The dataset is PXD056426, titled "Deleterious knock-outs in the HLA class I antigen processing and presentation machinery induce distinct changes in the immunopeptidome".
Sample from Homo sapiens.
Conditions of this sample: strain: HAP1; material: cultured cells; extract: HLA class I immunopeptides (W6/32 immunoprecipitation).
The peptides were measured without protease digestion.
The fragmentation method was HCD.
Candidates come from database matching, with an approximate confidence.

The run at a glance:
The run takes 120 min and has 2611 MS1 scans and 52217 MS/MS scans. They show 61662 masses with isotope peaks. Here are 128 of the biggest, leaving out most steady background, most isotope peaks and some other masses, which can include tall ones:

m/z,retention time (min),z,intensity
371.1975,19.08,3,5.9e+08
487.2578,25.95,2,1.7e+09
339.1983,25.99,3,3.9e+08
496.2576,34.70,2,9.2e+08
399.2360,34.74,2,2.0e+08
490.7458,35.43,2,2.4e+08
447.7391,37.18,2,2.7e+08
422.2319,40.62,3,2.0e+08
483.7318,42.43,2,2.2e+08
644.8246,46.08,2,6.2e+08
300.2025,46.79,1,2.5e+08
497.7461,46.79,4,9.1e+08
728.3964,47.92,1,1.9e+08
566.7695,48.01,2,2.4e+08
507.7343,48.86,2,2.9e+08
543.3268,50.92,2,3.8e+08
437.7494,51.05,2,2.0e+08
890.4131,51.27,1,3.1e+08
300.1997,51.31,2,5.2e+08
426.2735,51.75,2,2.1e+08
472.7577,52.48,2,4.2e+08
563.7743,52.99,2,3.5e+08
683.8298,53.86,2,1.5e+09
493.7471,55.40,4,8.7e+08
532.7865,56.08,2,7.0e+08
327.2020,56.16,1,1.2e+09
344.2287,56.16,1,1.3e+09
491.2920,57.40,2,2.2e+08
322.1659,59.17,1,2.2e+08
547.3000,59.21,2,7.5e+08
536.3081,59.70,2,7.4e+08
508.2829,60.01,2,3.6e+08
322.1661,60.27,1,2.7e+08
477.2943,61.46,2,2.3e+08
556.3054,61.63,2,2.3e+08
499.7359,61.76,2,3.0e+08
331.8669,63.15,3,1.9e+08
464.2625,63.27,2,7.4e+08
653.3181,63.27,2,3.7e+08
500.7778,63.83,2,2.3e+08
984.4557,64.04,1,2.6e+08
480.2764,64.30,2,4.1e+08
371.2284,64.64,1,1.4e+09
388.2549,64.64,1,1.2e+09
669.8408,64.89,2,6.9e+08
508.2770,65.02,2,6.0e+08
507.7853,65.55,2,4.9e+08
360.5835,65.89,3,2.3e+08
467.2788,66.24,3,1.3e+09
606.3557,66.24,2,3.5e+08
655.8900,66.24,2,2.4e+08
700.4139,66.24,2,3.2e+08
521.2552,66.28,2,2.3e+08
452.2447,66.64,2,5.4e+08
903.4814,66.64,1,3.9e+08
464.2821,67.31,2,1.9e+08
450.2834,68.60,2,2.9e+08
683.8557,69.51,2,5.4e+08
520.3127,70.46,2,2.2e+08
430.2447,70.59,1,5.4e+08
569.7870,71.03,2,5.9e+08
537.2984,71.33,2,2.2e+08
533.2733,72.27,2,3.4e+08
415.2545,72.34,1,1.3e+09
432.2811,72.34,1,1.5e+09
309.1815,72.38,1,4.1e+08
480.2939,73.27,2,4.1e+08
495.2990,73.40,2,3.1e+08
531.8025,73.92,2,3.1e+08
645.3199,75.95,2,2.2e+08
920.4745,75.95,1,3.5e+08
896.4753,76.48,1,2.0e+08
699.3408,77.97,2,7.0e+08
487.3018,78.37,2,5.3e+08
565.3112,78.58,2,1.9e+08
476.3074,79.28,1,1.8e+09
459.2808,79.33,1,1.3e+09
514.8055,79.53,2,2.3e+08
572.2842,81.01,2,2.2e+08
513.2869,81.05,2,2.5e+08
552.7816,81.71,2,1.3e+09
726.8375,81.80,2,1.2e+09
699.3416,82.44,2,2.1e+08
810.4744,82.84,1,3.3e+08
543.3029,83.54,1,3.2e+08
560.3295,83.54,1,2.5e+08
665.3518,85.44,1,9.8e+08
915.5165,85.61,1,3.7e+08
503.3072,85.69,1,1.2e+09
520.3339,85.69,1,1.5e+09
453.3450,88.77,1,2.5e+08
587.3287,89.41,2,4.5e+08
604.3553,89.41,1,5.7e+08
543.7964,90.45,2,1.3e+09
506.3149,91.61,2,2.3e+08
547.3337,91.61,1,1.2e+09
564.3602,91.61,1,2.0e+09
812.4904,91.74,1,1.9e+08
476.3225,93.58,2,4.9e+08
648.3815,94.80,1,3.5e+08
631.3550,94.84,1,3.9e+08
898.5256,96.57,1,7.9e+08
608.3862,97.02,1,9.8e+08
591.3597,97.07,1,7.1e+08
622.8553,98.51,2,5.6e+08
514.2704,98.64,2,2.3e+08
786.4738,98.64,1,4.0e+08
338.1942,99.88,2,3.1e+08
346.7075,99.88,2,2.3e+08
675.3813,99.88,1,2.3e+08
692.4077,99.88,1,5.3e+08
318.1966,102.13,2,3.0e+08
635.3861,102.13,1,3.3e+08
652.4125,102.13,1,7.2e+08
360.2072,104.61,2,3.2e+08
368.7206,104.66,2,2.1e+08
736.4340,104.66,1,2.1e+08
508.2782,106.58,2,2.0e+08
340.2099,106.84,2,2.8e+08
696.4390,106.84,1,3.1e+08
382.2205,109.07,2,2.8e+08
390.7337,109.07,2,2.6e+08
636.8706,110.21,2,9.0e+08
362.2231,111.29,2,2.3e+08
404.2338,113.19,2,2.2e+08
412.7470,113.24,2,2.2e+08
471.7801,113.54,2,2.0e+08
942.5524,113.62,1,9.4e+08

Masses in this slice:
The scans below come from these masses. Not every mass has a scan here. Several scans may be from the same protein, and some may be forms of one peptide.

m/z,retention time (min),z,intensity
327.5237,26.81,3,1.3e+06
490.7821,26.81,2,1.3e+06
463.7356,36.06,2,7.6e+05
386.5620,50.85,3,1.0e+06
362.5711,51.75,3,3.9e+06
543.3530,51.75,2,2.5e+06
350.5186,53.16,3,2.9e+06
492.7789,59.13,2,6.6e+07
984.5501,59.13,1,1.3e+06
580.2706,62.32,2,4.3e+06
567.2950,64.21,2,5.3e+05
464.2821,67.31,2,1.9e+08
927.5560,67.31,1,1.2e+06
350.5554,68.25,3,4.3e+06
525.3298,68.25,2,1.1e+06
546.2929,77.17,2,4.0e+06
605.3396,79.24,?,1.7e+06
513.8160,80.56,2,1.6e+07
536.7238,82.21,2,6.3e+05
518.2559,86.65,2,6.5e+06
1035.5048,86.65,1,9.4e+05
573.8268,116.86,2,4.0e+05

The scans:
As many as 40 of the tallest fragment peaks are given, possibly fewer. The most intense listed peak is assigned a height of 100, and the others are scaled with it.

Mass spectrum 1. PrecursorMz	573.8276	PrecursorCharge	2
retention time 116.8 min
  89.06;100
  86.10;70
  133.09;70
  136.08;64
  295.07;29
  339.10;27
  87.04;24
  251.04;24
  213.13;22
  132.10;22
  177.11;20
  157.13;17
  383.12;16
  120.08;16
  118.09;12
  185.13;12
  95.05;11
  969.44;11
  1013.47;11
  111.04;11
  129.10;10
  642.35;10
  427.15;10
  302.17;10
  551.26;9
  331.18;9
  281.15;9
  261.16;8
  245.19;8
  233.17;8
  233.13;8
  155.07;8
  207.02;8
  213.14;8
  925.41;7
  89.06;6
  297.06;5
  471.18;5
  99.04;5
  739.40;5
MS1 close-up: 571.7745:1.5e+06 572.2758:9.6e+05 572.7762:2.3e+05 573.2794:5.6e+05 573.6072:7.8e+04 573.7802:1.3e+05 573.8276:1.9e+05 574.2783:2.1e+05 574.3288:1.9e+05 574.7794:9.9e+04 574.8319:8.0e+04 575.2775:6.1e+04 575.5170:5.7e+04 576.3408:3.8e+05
Assigned peaks: no assignments
Best hit: not identified

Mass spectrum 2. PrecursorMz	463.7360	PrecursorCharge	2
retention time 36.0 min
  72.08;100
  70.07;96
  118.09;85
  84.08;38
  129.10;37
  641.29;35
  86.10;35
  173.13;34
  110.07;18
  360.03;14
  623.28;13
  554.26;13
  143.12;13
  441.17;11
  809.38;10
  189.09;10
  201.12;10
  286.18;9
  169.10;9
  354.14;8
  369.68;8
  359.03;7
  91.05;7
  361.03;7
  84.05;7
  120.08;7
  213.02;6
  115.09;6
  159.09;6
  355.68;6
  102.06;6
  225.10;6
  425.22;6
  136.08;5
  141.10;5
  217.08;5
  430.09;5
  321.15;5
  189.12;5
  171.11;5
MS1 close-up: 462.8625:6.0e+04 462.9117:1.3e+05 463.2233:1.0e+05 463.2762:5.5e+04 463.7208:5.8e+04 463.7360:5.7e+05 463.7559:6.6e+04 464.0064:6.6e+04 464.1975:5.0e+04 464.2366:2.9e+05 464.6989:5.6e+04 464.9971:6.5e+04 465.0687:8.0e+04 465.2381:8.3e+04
Assigned peaks: 118.09 is y1 | 189.12 is y2 | 286.18 is y3 | 201.12 is b2 | 425.22 is b4 | 554.26 is b5 | 641.29 is b6 | 321.15 is b6(2+) | 369.68 is b7(2+) | 809.38 is b8 | 171.11 is y2-H2O | 623.28 is b6-H2O | 173.13 is a2 | 141.10 is int. PA-CO | 169.10 is int. PA | 189.09 is int. ES-CO | 217.08 is int. ES | 225.10 is int. SH | 354.14 is int. SHE | 441.17 is int. SHES | 70.07 is imm(P) | 72.08 is imm(V) | 84.05 is imm(E-H2O) | 86.10 is imm(L/I) | 102.06 is imm(E) | 110.07 is imm(H)
Best hit: SISHESPAV (99%)

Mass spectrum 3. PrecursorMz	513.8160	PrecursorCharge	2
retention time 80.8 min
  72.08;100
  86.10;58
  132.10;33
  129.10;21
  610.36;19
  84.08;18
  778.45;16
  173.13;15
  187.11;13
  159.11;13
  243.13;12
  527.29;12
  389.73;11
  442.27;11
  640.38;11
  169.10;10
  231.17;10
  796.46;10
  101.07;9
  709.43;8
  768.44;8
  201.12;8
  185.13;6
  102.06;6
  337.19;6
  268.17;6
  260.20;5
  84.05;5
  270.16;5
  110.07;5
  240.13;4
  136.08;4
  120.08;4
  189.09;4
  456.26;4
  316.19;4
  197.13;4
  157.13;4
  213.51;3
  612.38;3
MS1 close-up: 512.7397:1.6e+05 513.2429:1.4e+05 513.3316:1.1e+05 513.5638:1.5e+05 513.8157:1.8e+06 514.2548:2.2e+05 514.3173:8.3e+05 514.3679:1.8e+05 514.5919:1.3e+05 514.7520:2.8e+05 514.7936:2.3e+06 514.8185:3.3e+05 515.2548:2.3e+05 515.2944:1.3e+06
Assigned peaks: 132.10 is y1 | 231.17 is y2 | 442.27 is b4 | 270.16 is b5(2+) | 610.36 is b6 | 709.43 is b7 | 796.46 is b8 | 240.13 is b2-H2O | 778.45 is b8-H2O | 389.73 is b8-H2O(2+) | 157.13 is int. LA-CO | 159.11 is int. VS-CO | 169.10 is int. AP | 185.13 is int. LA | 187.11 is int. VS | 243.13 is int. EL | 268.17 is int. PAV | 72.08 is imm(V) | 84.05 is imm(E-H2O) | 84.08 is imm(K-NH3) | 86.10 is imm(L/I) | 102.06 is imm(E)
Best hit: KELAPAVSVL (99%)

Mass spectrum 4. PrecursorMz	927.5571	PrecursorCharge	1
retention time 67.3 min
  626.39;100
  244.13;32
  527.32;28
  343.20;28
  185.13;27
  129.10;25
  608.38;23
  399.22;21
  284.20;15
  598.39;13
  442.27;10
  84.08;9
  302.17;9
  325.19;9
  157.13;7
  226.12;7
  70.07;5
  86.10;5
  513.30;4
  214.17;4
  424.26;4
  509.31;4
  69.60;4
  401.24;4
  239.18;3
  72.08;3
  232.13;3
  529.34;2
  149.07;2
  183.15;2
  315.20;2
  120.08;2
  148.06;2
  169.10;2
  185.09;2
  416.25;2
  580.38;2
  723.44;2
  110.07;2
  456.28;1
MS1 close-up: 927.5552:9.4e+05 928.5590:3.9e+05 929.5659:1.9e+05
Assigned peaks: 302.17 is y3 | 401.24 is y4 | 529.34 is y5 | 185.13 is b2 | 284.20 is b3 | 399.22 is b4 | 527.32 is b5 | 626.39 is b6 | 723.44 is b7 | 509.31 is b5-H2O | 608.38 is b6-H2O | 157.13 is a2 | 598.39 is a6 | 185.09 is int. PS | 244.13 is int. DK | 343.20 is int. VDK | 442.27 is int. VDKV | 456.28 is int. IVDK | 70.07 is imm(P) | 72.08 is imm(V) | 84.08 is imm(K-NH3) | 86.10 is imm(L/I)
Best hit: AIVDKVPSV (99%)

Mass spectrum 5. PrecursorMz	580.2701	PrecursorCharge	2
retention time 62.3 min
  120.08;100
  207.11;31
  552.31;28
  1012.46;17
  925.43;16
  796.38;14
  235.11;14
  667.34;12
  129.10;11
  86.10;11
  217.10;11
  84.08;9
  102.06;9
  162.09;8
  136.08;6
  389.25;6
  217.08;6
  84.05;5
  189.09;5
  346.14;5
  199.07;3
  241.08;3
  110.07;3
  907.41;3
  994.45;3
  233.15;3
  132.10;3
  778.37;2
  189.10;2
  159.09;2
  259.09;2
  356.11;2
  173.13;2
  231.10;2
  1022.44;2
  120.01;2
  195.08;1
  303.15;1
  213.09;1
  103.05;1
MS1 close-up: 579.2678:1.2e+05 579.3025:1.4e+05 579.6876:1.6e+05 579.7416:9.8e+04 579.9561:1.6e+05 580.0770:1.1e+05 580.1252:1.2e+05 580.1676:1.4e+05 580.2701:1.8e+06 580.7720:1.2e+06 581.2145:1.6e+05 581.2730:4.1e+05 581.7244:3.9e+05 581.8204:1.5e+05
Assigned peaks: 132.10 is y1 | 233.15 is y2 | 389.25 is y3 | 552.31 is y4 | 667.34 is y5 | 796.38 is y6 | 925.43 is y7 | 1012.46 is y8 | 235.11 is b2 | 778.37 is y6-H2O | 907.41 is y7-H2O | 994.45 is y8-H2O | 217.10 is b2-H2O | 346.14 is b3-H2O | 207.11 is a2 | 189.09 is int. SE-CO | 199.07 is int. SE-H2O | 217.08 is int. SE | 231.10 is int. EE-CO | 241.08 is int. EE-H2O | 259.09 is int. EE | 84.05 is imm(E-H2O) | 86.10 is imm(L/I) | 102.06 is imm(E) | 120.08 is imm(F) | 136.08 is imm(Y)
Best hit: FSEEDYRTL (99%)

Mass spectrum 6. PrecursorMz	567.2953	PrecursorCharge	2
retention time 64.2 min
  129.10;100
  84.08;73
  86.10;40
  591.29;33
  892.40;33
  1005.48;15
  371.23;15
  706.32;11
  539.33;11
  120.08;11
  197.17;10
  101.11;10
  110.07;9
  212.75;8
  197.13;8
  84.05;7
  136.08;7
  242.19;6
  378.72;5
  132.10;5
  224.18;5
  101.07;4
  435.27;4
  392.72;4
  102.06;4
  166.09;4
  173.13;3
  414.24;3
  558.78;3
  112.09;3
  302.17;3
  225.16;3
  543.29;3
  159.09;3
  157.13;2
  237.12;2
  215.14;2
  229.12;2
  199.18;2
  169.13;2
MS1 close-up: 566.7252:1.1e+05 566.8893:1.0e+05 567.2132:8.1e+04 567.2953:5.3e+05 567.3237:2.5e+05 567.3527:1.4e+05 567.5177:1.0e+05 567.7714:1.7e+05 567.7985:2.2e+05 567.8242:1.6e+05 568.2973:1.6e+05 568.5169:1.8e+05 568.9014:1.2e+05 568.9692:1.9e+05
Assigned peaks: 591.29 is y5 | 706.32 is y6 | 892.40 is y7 | 1005.48 is y8 | 242.19 is b2 | 543.29 is b4 | 224.18 is b2-H2O | 225.16 is b2-NH3 | 101.11 is a1 | 558.78 is precursor-NH3(2+) | 84.05 is imm(E-H2O) | 84.08 is imm(K-NH3) | 86.10 is imm(L/I) | 102.06 is imm(E) | 112.09 is imm(R-NH3) | 159.09 is imm(W)
Best hit: KLWDVREGM (75%); else KLWDIRDGM (25%)
The evidence is split between these peptides.

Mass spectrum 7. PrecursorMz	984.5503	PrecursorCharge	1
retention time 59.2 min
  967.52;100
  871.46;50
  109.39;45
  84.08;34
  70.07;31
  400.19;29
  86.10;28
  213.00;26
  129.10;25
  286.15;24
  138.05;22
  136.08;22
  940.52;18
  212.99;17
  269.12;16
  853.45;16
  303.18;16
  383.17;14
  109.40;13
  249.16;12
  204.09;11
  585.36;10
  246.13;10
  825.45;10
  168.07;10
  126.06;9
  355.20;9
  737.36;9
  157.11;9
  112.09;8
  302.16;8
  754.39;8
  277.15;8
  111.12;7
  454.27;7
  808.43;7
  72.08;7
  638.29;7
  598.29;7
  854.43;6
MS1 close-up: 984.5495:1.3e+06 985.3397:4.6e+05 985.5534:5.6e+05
Assigned peaks: 585.36 is y6 | 286.15 is b2 | 400.19 is b3 | 598.29 is b5 | 754.39 is b7 | 853.45 is b8 | 638.29 is b6-NH3 | 737.36 is b7-NH3 | 825.45 is a8 | 967.52 is precursor-NH3 | 355.20 is int. PTGV | 454.27 is int. PTGVV | 70.07 is imm(P) | 72.08 is imm(V) | 86.10 is imm(L/I) | 112.09 is imm(R-NH3)
Best hit: RENPTGVVL (99%)

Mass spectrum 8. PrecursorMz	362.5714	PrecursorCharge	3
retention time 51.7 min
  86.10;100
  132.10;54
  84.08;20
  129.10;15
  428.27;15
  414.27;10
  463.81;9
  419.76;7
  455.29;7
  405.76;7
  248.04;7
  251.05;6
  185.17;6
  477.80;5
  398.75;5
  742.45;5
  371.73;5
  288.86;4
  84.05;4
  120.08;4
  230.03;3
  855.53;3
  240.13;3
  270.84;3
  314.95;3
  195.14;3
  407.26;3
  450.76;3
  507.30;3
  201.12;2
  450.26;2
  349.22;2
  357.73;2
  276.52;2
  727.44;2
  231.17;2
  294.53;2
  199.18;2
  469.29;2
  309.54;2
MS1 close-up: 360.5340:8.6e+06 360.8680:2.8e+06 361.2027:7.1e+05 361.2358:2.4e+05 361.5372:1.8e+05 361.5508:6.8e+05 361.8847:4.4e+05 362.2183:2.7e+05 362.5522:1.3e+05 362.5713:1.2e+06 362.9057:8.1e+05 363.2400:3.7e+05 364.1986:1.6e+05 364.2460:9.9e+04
Assigned peaks: 132.10 is y1 | 231.17 is y2 | 742.45 is b6 | 371.73 is b6(2+) | 855.53 is b7 | 428.27 is b7(2+) | 477.80 is b8(2+) | 240.13 is b2-H2O | 419.76 is b7-NH3(2+) | 469.29 is b8-NH3(2+) | 84.05 is imm(E-H2O) | 84.08 is imm(K-NH3) | 86.10 is imm(L/I)
Best hit: KEKKDILVL (90%)

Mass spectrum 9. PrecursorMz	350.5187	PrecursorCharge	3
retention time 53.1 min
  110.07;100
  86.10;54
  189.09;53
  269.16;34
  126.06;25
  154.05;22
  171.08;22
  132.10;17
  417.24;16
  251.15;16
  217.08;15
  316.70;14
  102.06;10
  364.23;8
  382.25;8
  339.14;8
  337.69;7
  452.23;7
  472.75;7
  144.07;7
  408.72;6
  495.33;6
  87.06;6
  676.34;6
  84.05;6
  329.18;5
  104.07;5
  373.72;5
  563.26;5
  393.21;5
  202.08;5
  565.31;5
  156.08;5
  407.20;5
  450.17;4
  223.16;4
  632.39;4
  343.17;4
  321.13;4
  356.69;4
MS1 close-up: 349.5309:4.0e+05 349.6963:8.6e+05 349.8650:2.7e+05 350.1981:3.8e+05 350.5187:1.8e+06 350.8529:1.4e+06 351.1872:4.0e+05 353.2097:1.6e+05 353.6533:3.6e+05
Assigned peaks: 132.10 is y1 | 269.16 is y2 | 382.25 is y3 | 495.33 is y4 | 632.39 is y5 | 316.70 is y5(2+) | 373.72 is y6(2+) | 417.24 is y7(2+) | 217.08 is b2 | 251.15 is y2-H2O | 364.23 is y3-H2O | 408.72 is y7-NH3(2+) | 472.75 is y8-H2O(2+) | 189.09 is a2 | 202.08 is int. SN | 321.13 is int. SNH-H2O | 339.14 is int. SNH | 452.23 is int. SNHL | 84.05 is imm(E-H2O) | 86.10 is imm(L/I) | 87.06 is imm(N) | 102.06 is imm(E) | 110.07 is imm(H)
Best hit: SESNHLIHL (99%)

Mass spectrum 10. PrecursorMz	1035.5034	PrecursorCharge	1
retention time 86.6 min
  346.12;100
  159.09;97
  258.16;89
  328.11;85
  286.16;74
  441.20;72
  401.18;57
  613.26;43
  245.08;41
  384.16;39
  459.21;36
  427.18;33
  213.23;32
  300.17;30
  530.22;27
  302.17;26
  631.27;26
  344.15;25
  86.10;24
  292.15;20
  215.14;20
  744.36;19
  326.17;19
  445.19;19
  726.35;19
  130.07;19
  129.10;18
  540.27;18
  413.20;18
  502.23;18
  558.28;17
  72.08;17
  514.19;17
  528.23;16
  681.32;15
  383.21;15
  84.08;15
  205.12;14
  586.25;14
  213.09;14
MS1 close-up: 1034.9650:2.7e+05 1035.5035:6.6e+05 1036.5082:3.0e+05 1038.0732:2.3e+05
Assigned peaks: 205.12 is y2 | 292.15 is y3 | 286.16 is b2 | 401.18 is b3 | 530.22 is b4 | 631.27 is b5 | 744.36 is b6 | 613.26 is b5-H2O | 726.35 is b6-H2O | 258.16 is a2 | 502.23 is a4 | 215.14 is int. TL | 245.08 is int. DE | 302.17 is int. TLS | 328.11 is int. DET-H2O | 344.15 is int. VDE | 346.12 is int. DET | 445.19 is int. VDET | 459.21 is int. DETL | 72.08 is imm(V) | 86.10 is imm(L/I) | 159.09 is imm(W)
Best hit: WVDETLSSV (99%)

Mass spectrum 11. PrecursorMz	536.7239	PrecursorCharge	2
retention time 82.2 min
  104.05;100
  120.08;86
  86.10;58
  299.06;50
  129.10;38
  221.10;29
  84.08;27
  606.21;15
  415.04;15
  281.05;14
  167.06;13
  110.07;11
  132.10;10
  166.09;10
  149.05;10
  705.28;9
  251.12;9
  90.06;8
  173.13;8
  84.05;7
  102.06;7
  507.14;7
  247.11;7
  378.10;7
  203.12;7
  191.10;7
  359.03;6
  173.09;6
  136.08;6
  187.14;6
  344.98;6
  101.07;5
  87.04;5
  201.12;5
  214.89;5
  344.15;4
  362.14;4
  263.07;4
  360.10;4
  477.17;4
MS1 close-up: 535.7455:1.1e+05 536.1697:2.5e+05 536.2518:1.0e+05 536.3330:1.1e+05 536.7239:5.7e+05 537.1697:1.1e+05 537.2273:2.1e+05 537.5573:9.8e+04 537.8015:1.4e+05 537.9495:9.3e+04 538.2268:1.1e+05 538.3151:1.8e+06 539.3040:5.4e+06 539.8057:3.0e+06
Assigned peaks: 90.06 is y1 | 221.10 is y2 | 247.11 is b2 | 362.14 is b3 | 477.17 is b4 | 606.21 is b5 | 705.28 is b6 | 263.07 is int. M[Oxidation]D | 344.15 is int. DEV | 360.10 is int. DDE | 378.10 is int. M[Oxidation]DD | 507.14 is int. M[Oxidation]DDE | 84.05 is imm(E-H2O) | 102.06 is imm(E) | 104.05 is imm(M) | 120.08 is imm(F)
Best hit: VM[Oxidation]DDEVFMA (99%)

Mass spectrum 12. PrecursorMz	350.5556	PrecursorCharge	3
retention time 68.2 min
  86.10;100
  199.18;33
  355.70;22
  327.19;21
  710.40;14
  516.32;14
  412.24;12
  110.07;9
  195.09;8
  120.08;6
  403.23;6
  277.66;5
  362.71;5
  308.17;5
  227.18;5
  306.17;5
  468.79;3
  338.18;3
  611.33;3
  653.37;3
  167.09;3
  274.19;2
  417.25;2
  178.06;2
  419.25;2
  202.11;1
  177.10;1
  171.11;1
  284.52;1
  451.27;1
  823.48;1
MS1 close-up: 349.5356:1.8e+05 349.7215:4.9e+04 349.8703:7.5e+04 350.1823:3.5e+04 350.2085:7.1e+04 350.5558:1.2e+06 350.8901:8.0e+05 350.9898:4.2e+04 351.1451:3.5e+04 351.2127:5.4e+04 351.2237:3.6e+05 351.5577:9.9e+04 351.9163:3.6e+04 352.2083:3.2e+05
Assigned peaks: 274.19 is y2 | 403.23 is y3 | 516.32 is y4 | 653.37 is y5 | 327.19 is y5(2+) | 710.40 is y6 | 355.70 is y6(2+) | 823.48 is y7 | 412.24 is y7(2+) | 468.79 is y8(2+) | 227.18 is b2 | 199.18 is a2 | 167.09 is int. GH-CO | 171.11 is int. IG | 195.09 is int. GH | 308.17 is int. IGH | 86.10 is imm(L/I) | 110.07 is imm(H)
Best hit: LLIGHLERV (99%)

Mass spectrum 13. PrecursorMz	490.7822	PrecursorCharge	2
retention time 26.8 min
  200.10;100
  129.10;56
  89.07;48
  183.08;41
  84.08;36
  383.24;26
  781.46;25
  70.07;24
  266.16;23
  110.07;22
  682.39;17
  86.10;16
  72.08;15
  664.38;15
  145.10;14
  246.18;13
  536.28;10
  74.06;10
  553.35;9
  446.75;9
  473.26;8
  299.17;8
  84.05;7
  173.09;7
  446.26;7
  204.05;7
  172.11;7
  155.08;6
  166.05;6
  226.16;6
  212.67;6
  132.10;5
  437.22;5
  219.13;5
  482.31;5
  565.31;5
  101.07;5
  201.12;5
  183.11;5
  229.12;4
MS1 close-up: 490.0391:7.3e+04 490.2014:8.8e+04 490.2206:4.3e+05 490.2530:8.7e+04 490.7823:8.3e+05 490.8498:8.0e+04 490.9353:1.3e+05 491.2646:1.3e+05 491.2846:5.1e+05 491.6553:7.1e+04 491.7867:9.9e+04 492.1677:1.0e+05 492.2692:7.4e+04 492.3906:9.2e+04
Assigned peaks: 246.18 is y2 | 383.24 is y3 | 482.31 is y4 | 553.35 is y5 | 682.39 is y6 | 781.46 is y7 | 200.10 is b2 | 299.17 is b3 | 664.38 is y6-H2O | 446.26 is y8-H2O(2+) | 446.75 is y8-NH3(2+) | 183.08 is b2-NH3 | 172.11 is a2 | 201.12 is int. VE-CO | 229.12 is int. VE | 266.16 is int. HK | 437.22 is int. EAVH | 72.08 is imm(V) | 84.05 is imm(E-H2O) | 84.08 is imm(K-NH3) | 101.07 is imm(Q) | 110.07 is imm(H)
Best hit: AQVEAVHKV (99%)

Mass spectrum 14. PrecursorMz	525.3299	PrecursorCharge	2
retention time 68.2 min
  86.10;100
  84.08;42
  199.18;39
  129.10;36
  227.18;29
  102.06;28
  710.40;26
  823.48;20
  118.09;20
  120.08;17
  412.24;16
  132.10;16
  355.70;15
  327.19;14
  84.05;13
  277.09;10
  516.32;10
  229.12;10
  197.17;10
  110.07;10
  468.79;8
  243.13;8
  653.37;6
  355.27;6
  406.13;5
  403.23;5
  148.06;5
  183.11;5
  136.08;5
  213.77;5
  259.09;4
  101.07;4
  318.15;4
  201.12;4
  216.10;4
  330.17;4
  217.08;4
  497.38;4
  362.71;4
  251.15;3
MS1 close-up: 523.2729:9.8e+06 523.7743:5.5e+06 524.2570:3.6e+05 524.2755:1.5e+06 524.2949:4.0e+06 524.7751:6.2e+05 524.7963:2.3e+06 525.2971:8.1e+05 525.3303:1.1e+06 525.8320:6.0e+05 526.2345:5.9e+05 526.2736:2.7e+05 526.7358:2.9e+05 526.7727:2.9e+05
The same neutral mass as scan 12, at another charge and at about the same time. Shared peaks include that scan's y4, y5, y5(2+), y6, y6(2+), y7, y7(2+) and y8(2+).
Assigned peaks: 118.09 is y1 | 403.23 is y3 | 516.32 is y4 | 653.37 is y5 | 327.19 is y5(2+) | 710.40 is y6 | 355.70 is y6(2+) | 823.48 is y7 | 412.24 is y7(2+) | 468.79 is y8(2+) | 227.18 is b2 | 199.18 is a2 | 243.13 is int. LE | 251.15 is int. HL | 84.05 is imm(E-H2O) | 86.10 is imm(L/I) | 102.06 is imm(E) | 110.07 is imm(H)
Best hit: LLIGHLERV (99%)

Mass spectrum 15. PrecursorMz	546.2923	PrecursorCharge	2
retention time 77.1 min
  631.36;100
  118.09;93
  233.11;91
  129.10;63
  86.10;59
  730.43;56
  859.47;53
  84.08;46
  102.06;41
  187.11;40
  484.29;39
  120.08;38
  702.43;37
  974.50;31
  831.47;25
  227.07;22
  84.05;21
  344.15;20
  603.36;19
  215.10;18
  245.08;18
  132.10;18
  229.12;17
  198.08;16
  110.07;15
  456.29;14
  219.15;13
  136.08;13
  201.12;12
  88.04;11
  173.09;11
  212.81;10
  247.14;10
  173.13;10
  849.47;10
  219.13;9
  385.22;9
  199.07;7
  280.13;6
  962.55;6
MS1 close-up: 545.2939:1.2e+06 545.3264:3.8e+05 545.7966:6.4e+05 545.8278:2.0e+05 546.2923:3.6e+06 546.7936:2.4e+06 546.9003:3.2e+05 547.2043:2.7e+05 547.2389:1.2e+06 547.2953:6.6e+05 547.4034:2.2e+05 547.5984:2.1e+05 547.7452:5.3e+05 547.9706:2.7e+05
Assigned peaks: 118.09 is y1 | 233.11 is y2 | 385.22 is b3 | 484.29 is b4 | 631.36 is b5 | 730.43 is b6 | 859.47 is b7 | 974.50 is b8 | 215.10 is y2-H2O | 344.15 is y3-H2O | 456.29 is a4 | 603.36 is a5 | 702.43 is a6 | 831.47 is a7 | 201.12 is int. EV-CO | 219.15 is int. VF-CO | 227.07 is int. ED-H2O | 229.12 is int. EV | 245.08 is int. ED | 247.14 is int. VF | 84.05 is imm(E-H2O) | 88.04 is imm(D) | 102.06 is imm(E) | 120.08 is imm(F)
Best hit: REVVFVEDV (99%)

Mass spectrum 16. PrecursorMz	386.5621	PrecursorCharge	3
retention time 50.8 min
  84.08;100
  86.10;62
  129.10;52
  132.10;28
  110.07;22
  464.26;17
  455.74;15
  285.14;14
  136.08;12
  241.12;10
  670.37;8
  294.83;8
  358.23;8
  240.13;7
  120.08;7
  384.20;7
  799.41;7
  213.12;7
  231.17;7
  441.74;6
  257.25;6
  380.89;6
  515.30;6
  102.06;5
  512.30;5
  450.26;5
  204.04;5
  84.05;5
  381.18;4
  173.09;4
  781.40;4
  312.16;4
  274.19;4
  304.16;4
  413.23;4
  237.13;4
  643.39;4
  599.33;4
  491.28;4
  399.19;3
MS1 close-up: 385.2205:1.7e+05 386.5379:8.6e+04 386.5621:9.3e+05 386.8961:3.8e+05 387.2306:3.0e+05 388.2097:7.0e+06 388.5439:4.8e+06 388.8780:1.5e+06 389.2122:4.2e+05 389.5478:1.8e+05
Assigned peaks: 132.10 is y1 | 231.17 is y2 | 515.30 is y4 | 643.39 is y5 | 464.26 is b8(2+) | 240.13 is b2-H2O | 241.12 is b2-NH3 | 312.16 is b3-NH3 | 399.19 is b4-NH3 | 455.74 is b8-NH3(2+) | 380.89 is precursor-NH3(3+) | 384.20 is int. FHV | 413.23 is int. KFH | 512.30 is int. VKFH | 84.05 is imm(E-H2O) | 84.08 is imm(K-NH3) | 86.10 is imm(L/I) | 102.06 is imm(E) | 110.07 is imm(H) | 120.08 is imm(F)
Best hit: KEASVKFHVL (90%)

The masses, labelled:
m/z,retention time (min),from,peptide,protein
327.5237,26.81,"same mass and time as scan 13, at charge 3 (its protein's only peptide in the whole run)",AQVEAVHKV,EPB41L5 (rests on one peptide)
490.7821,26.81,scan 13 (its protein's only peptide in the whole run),AQVEAVHKV,EPB41L5 (rests on one peptide)
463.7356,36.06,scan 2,SISHESPAV,CDC7
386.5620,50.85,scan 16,KEASVKFHVL,CHD4
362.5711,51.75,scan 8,KEKKDILVL,LIX1L
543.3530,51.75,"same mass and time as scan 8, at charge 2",KEKKDILVL,LIX1L
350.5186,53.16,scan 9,SESNHLIHL,EXOC1
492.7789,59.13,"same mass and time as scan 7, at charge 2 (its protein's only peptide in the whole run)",RENPTGVVL,CNK3/IPCEF1 (or a close relative) (rests on one peptide)
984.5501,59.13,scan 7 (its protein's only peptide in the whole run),RENPTGVVL,CNK3/IPCEF1 (or a close relative) (rests on one peptide)
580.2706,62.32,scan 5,FSEEDYRTL,CHD4
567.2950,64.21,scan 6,KLWDVREGM (uncertain),"GNB1, if the peptide is right"
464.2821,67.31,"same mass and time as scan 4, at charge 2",AIVDKVPSV,COPG1
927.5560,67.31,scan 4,AIVDKVPSV,COPG1
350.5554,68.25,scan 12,LLIGHLERV,NUP205
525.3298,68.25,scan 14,LLIGHLERV,NUP205
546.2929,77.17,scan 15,REVVFVEDV,UBR5
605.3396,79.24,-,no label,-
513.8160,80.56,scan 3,KELAPAVSVL,COPG1
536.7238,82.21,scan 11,VM[Oxidation]DDEVFMA,MGST1
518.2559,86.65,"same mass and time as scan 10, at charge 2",WVDETLSSV,UBR5
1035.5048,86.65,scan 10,WVDETLSSV,UBR5
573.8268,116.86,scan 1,no label,-

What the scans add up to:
- Scans 3 and 4: 2 peptides of Coatomer subunit gamma-1 (COPG1, Q9Y678). These scans cover residues 147-155 and 283-292 of its 874 residues.
- Scans 5 and 16: 2 peptides of Chromodomain-helicase-DNA-binding protein 4 (CHD4, Q14839). These scans cover residues 167-175 and 839-848 of its 1912 residues.
- Scans 10 and 15: 2 peptides of E3 ubiquitin-protein ligase UBR5 (UBR5, O95071). These scans cover residues 446-454 and 654-662 of its 2799 residues.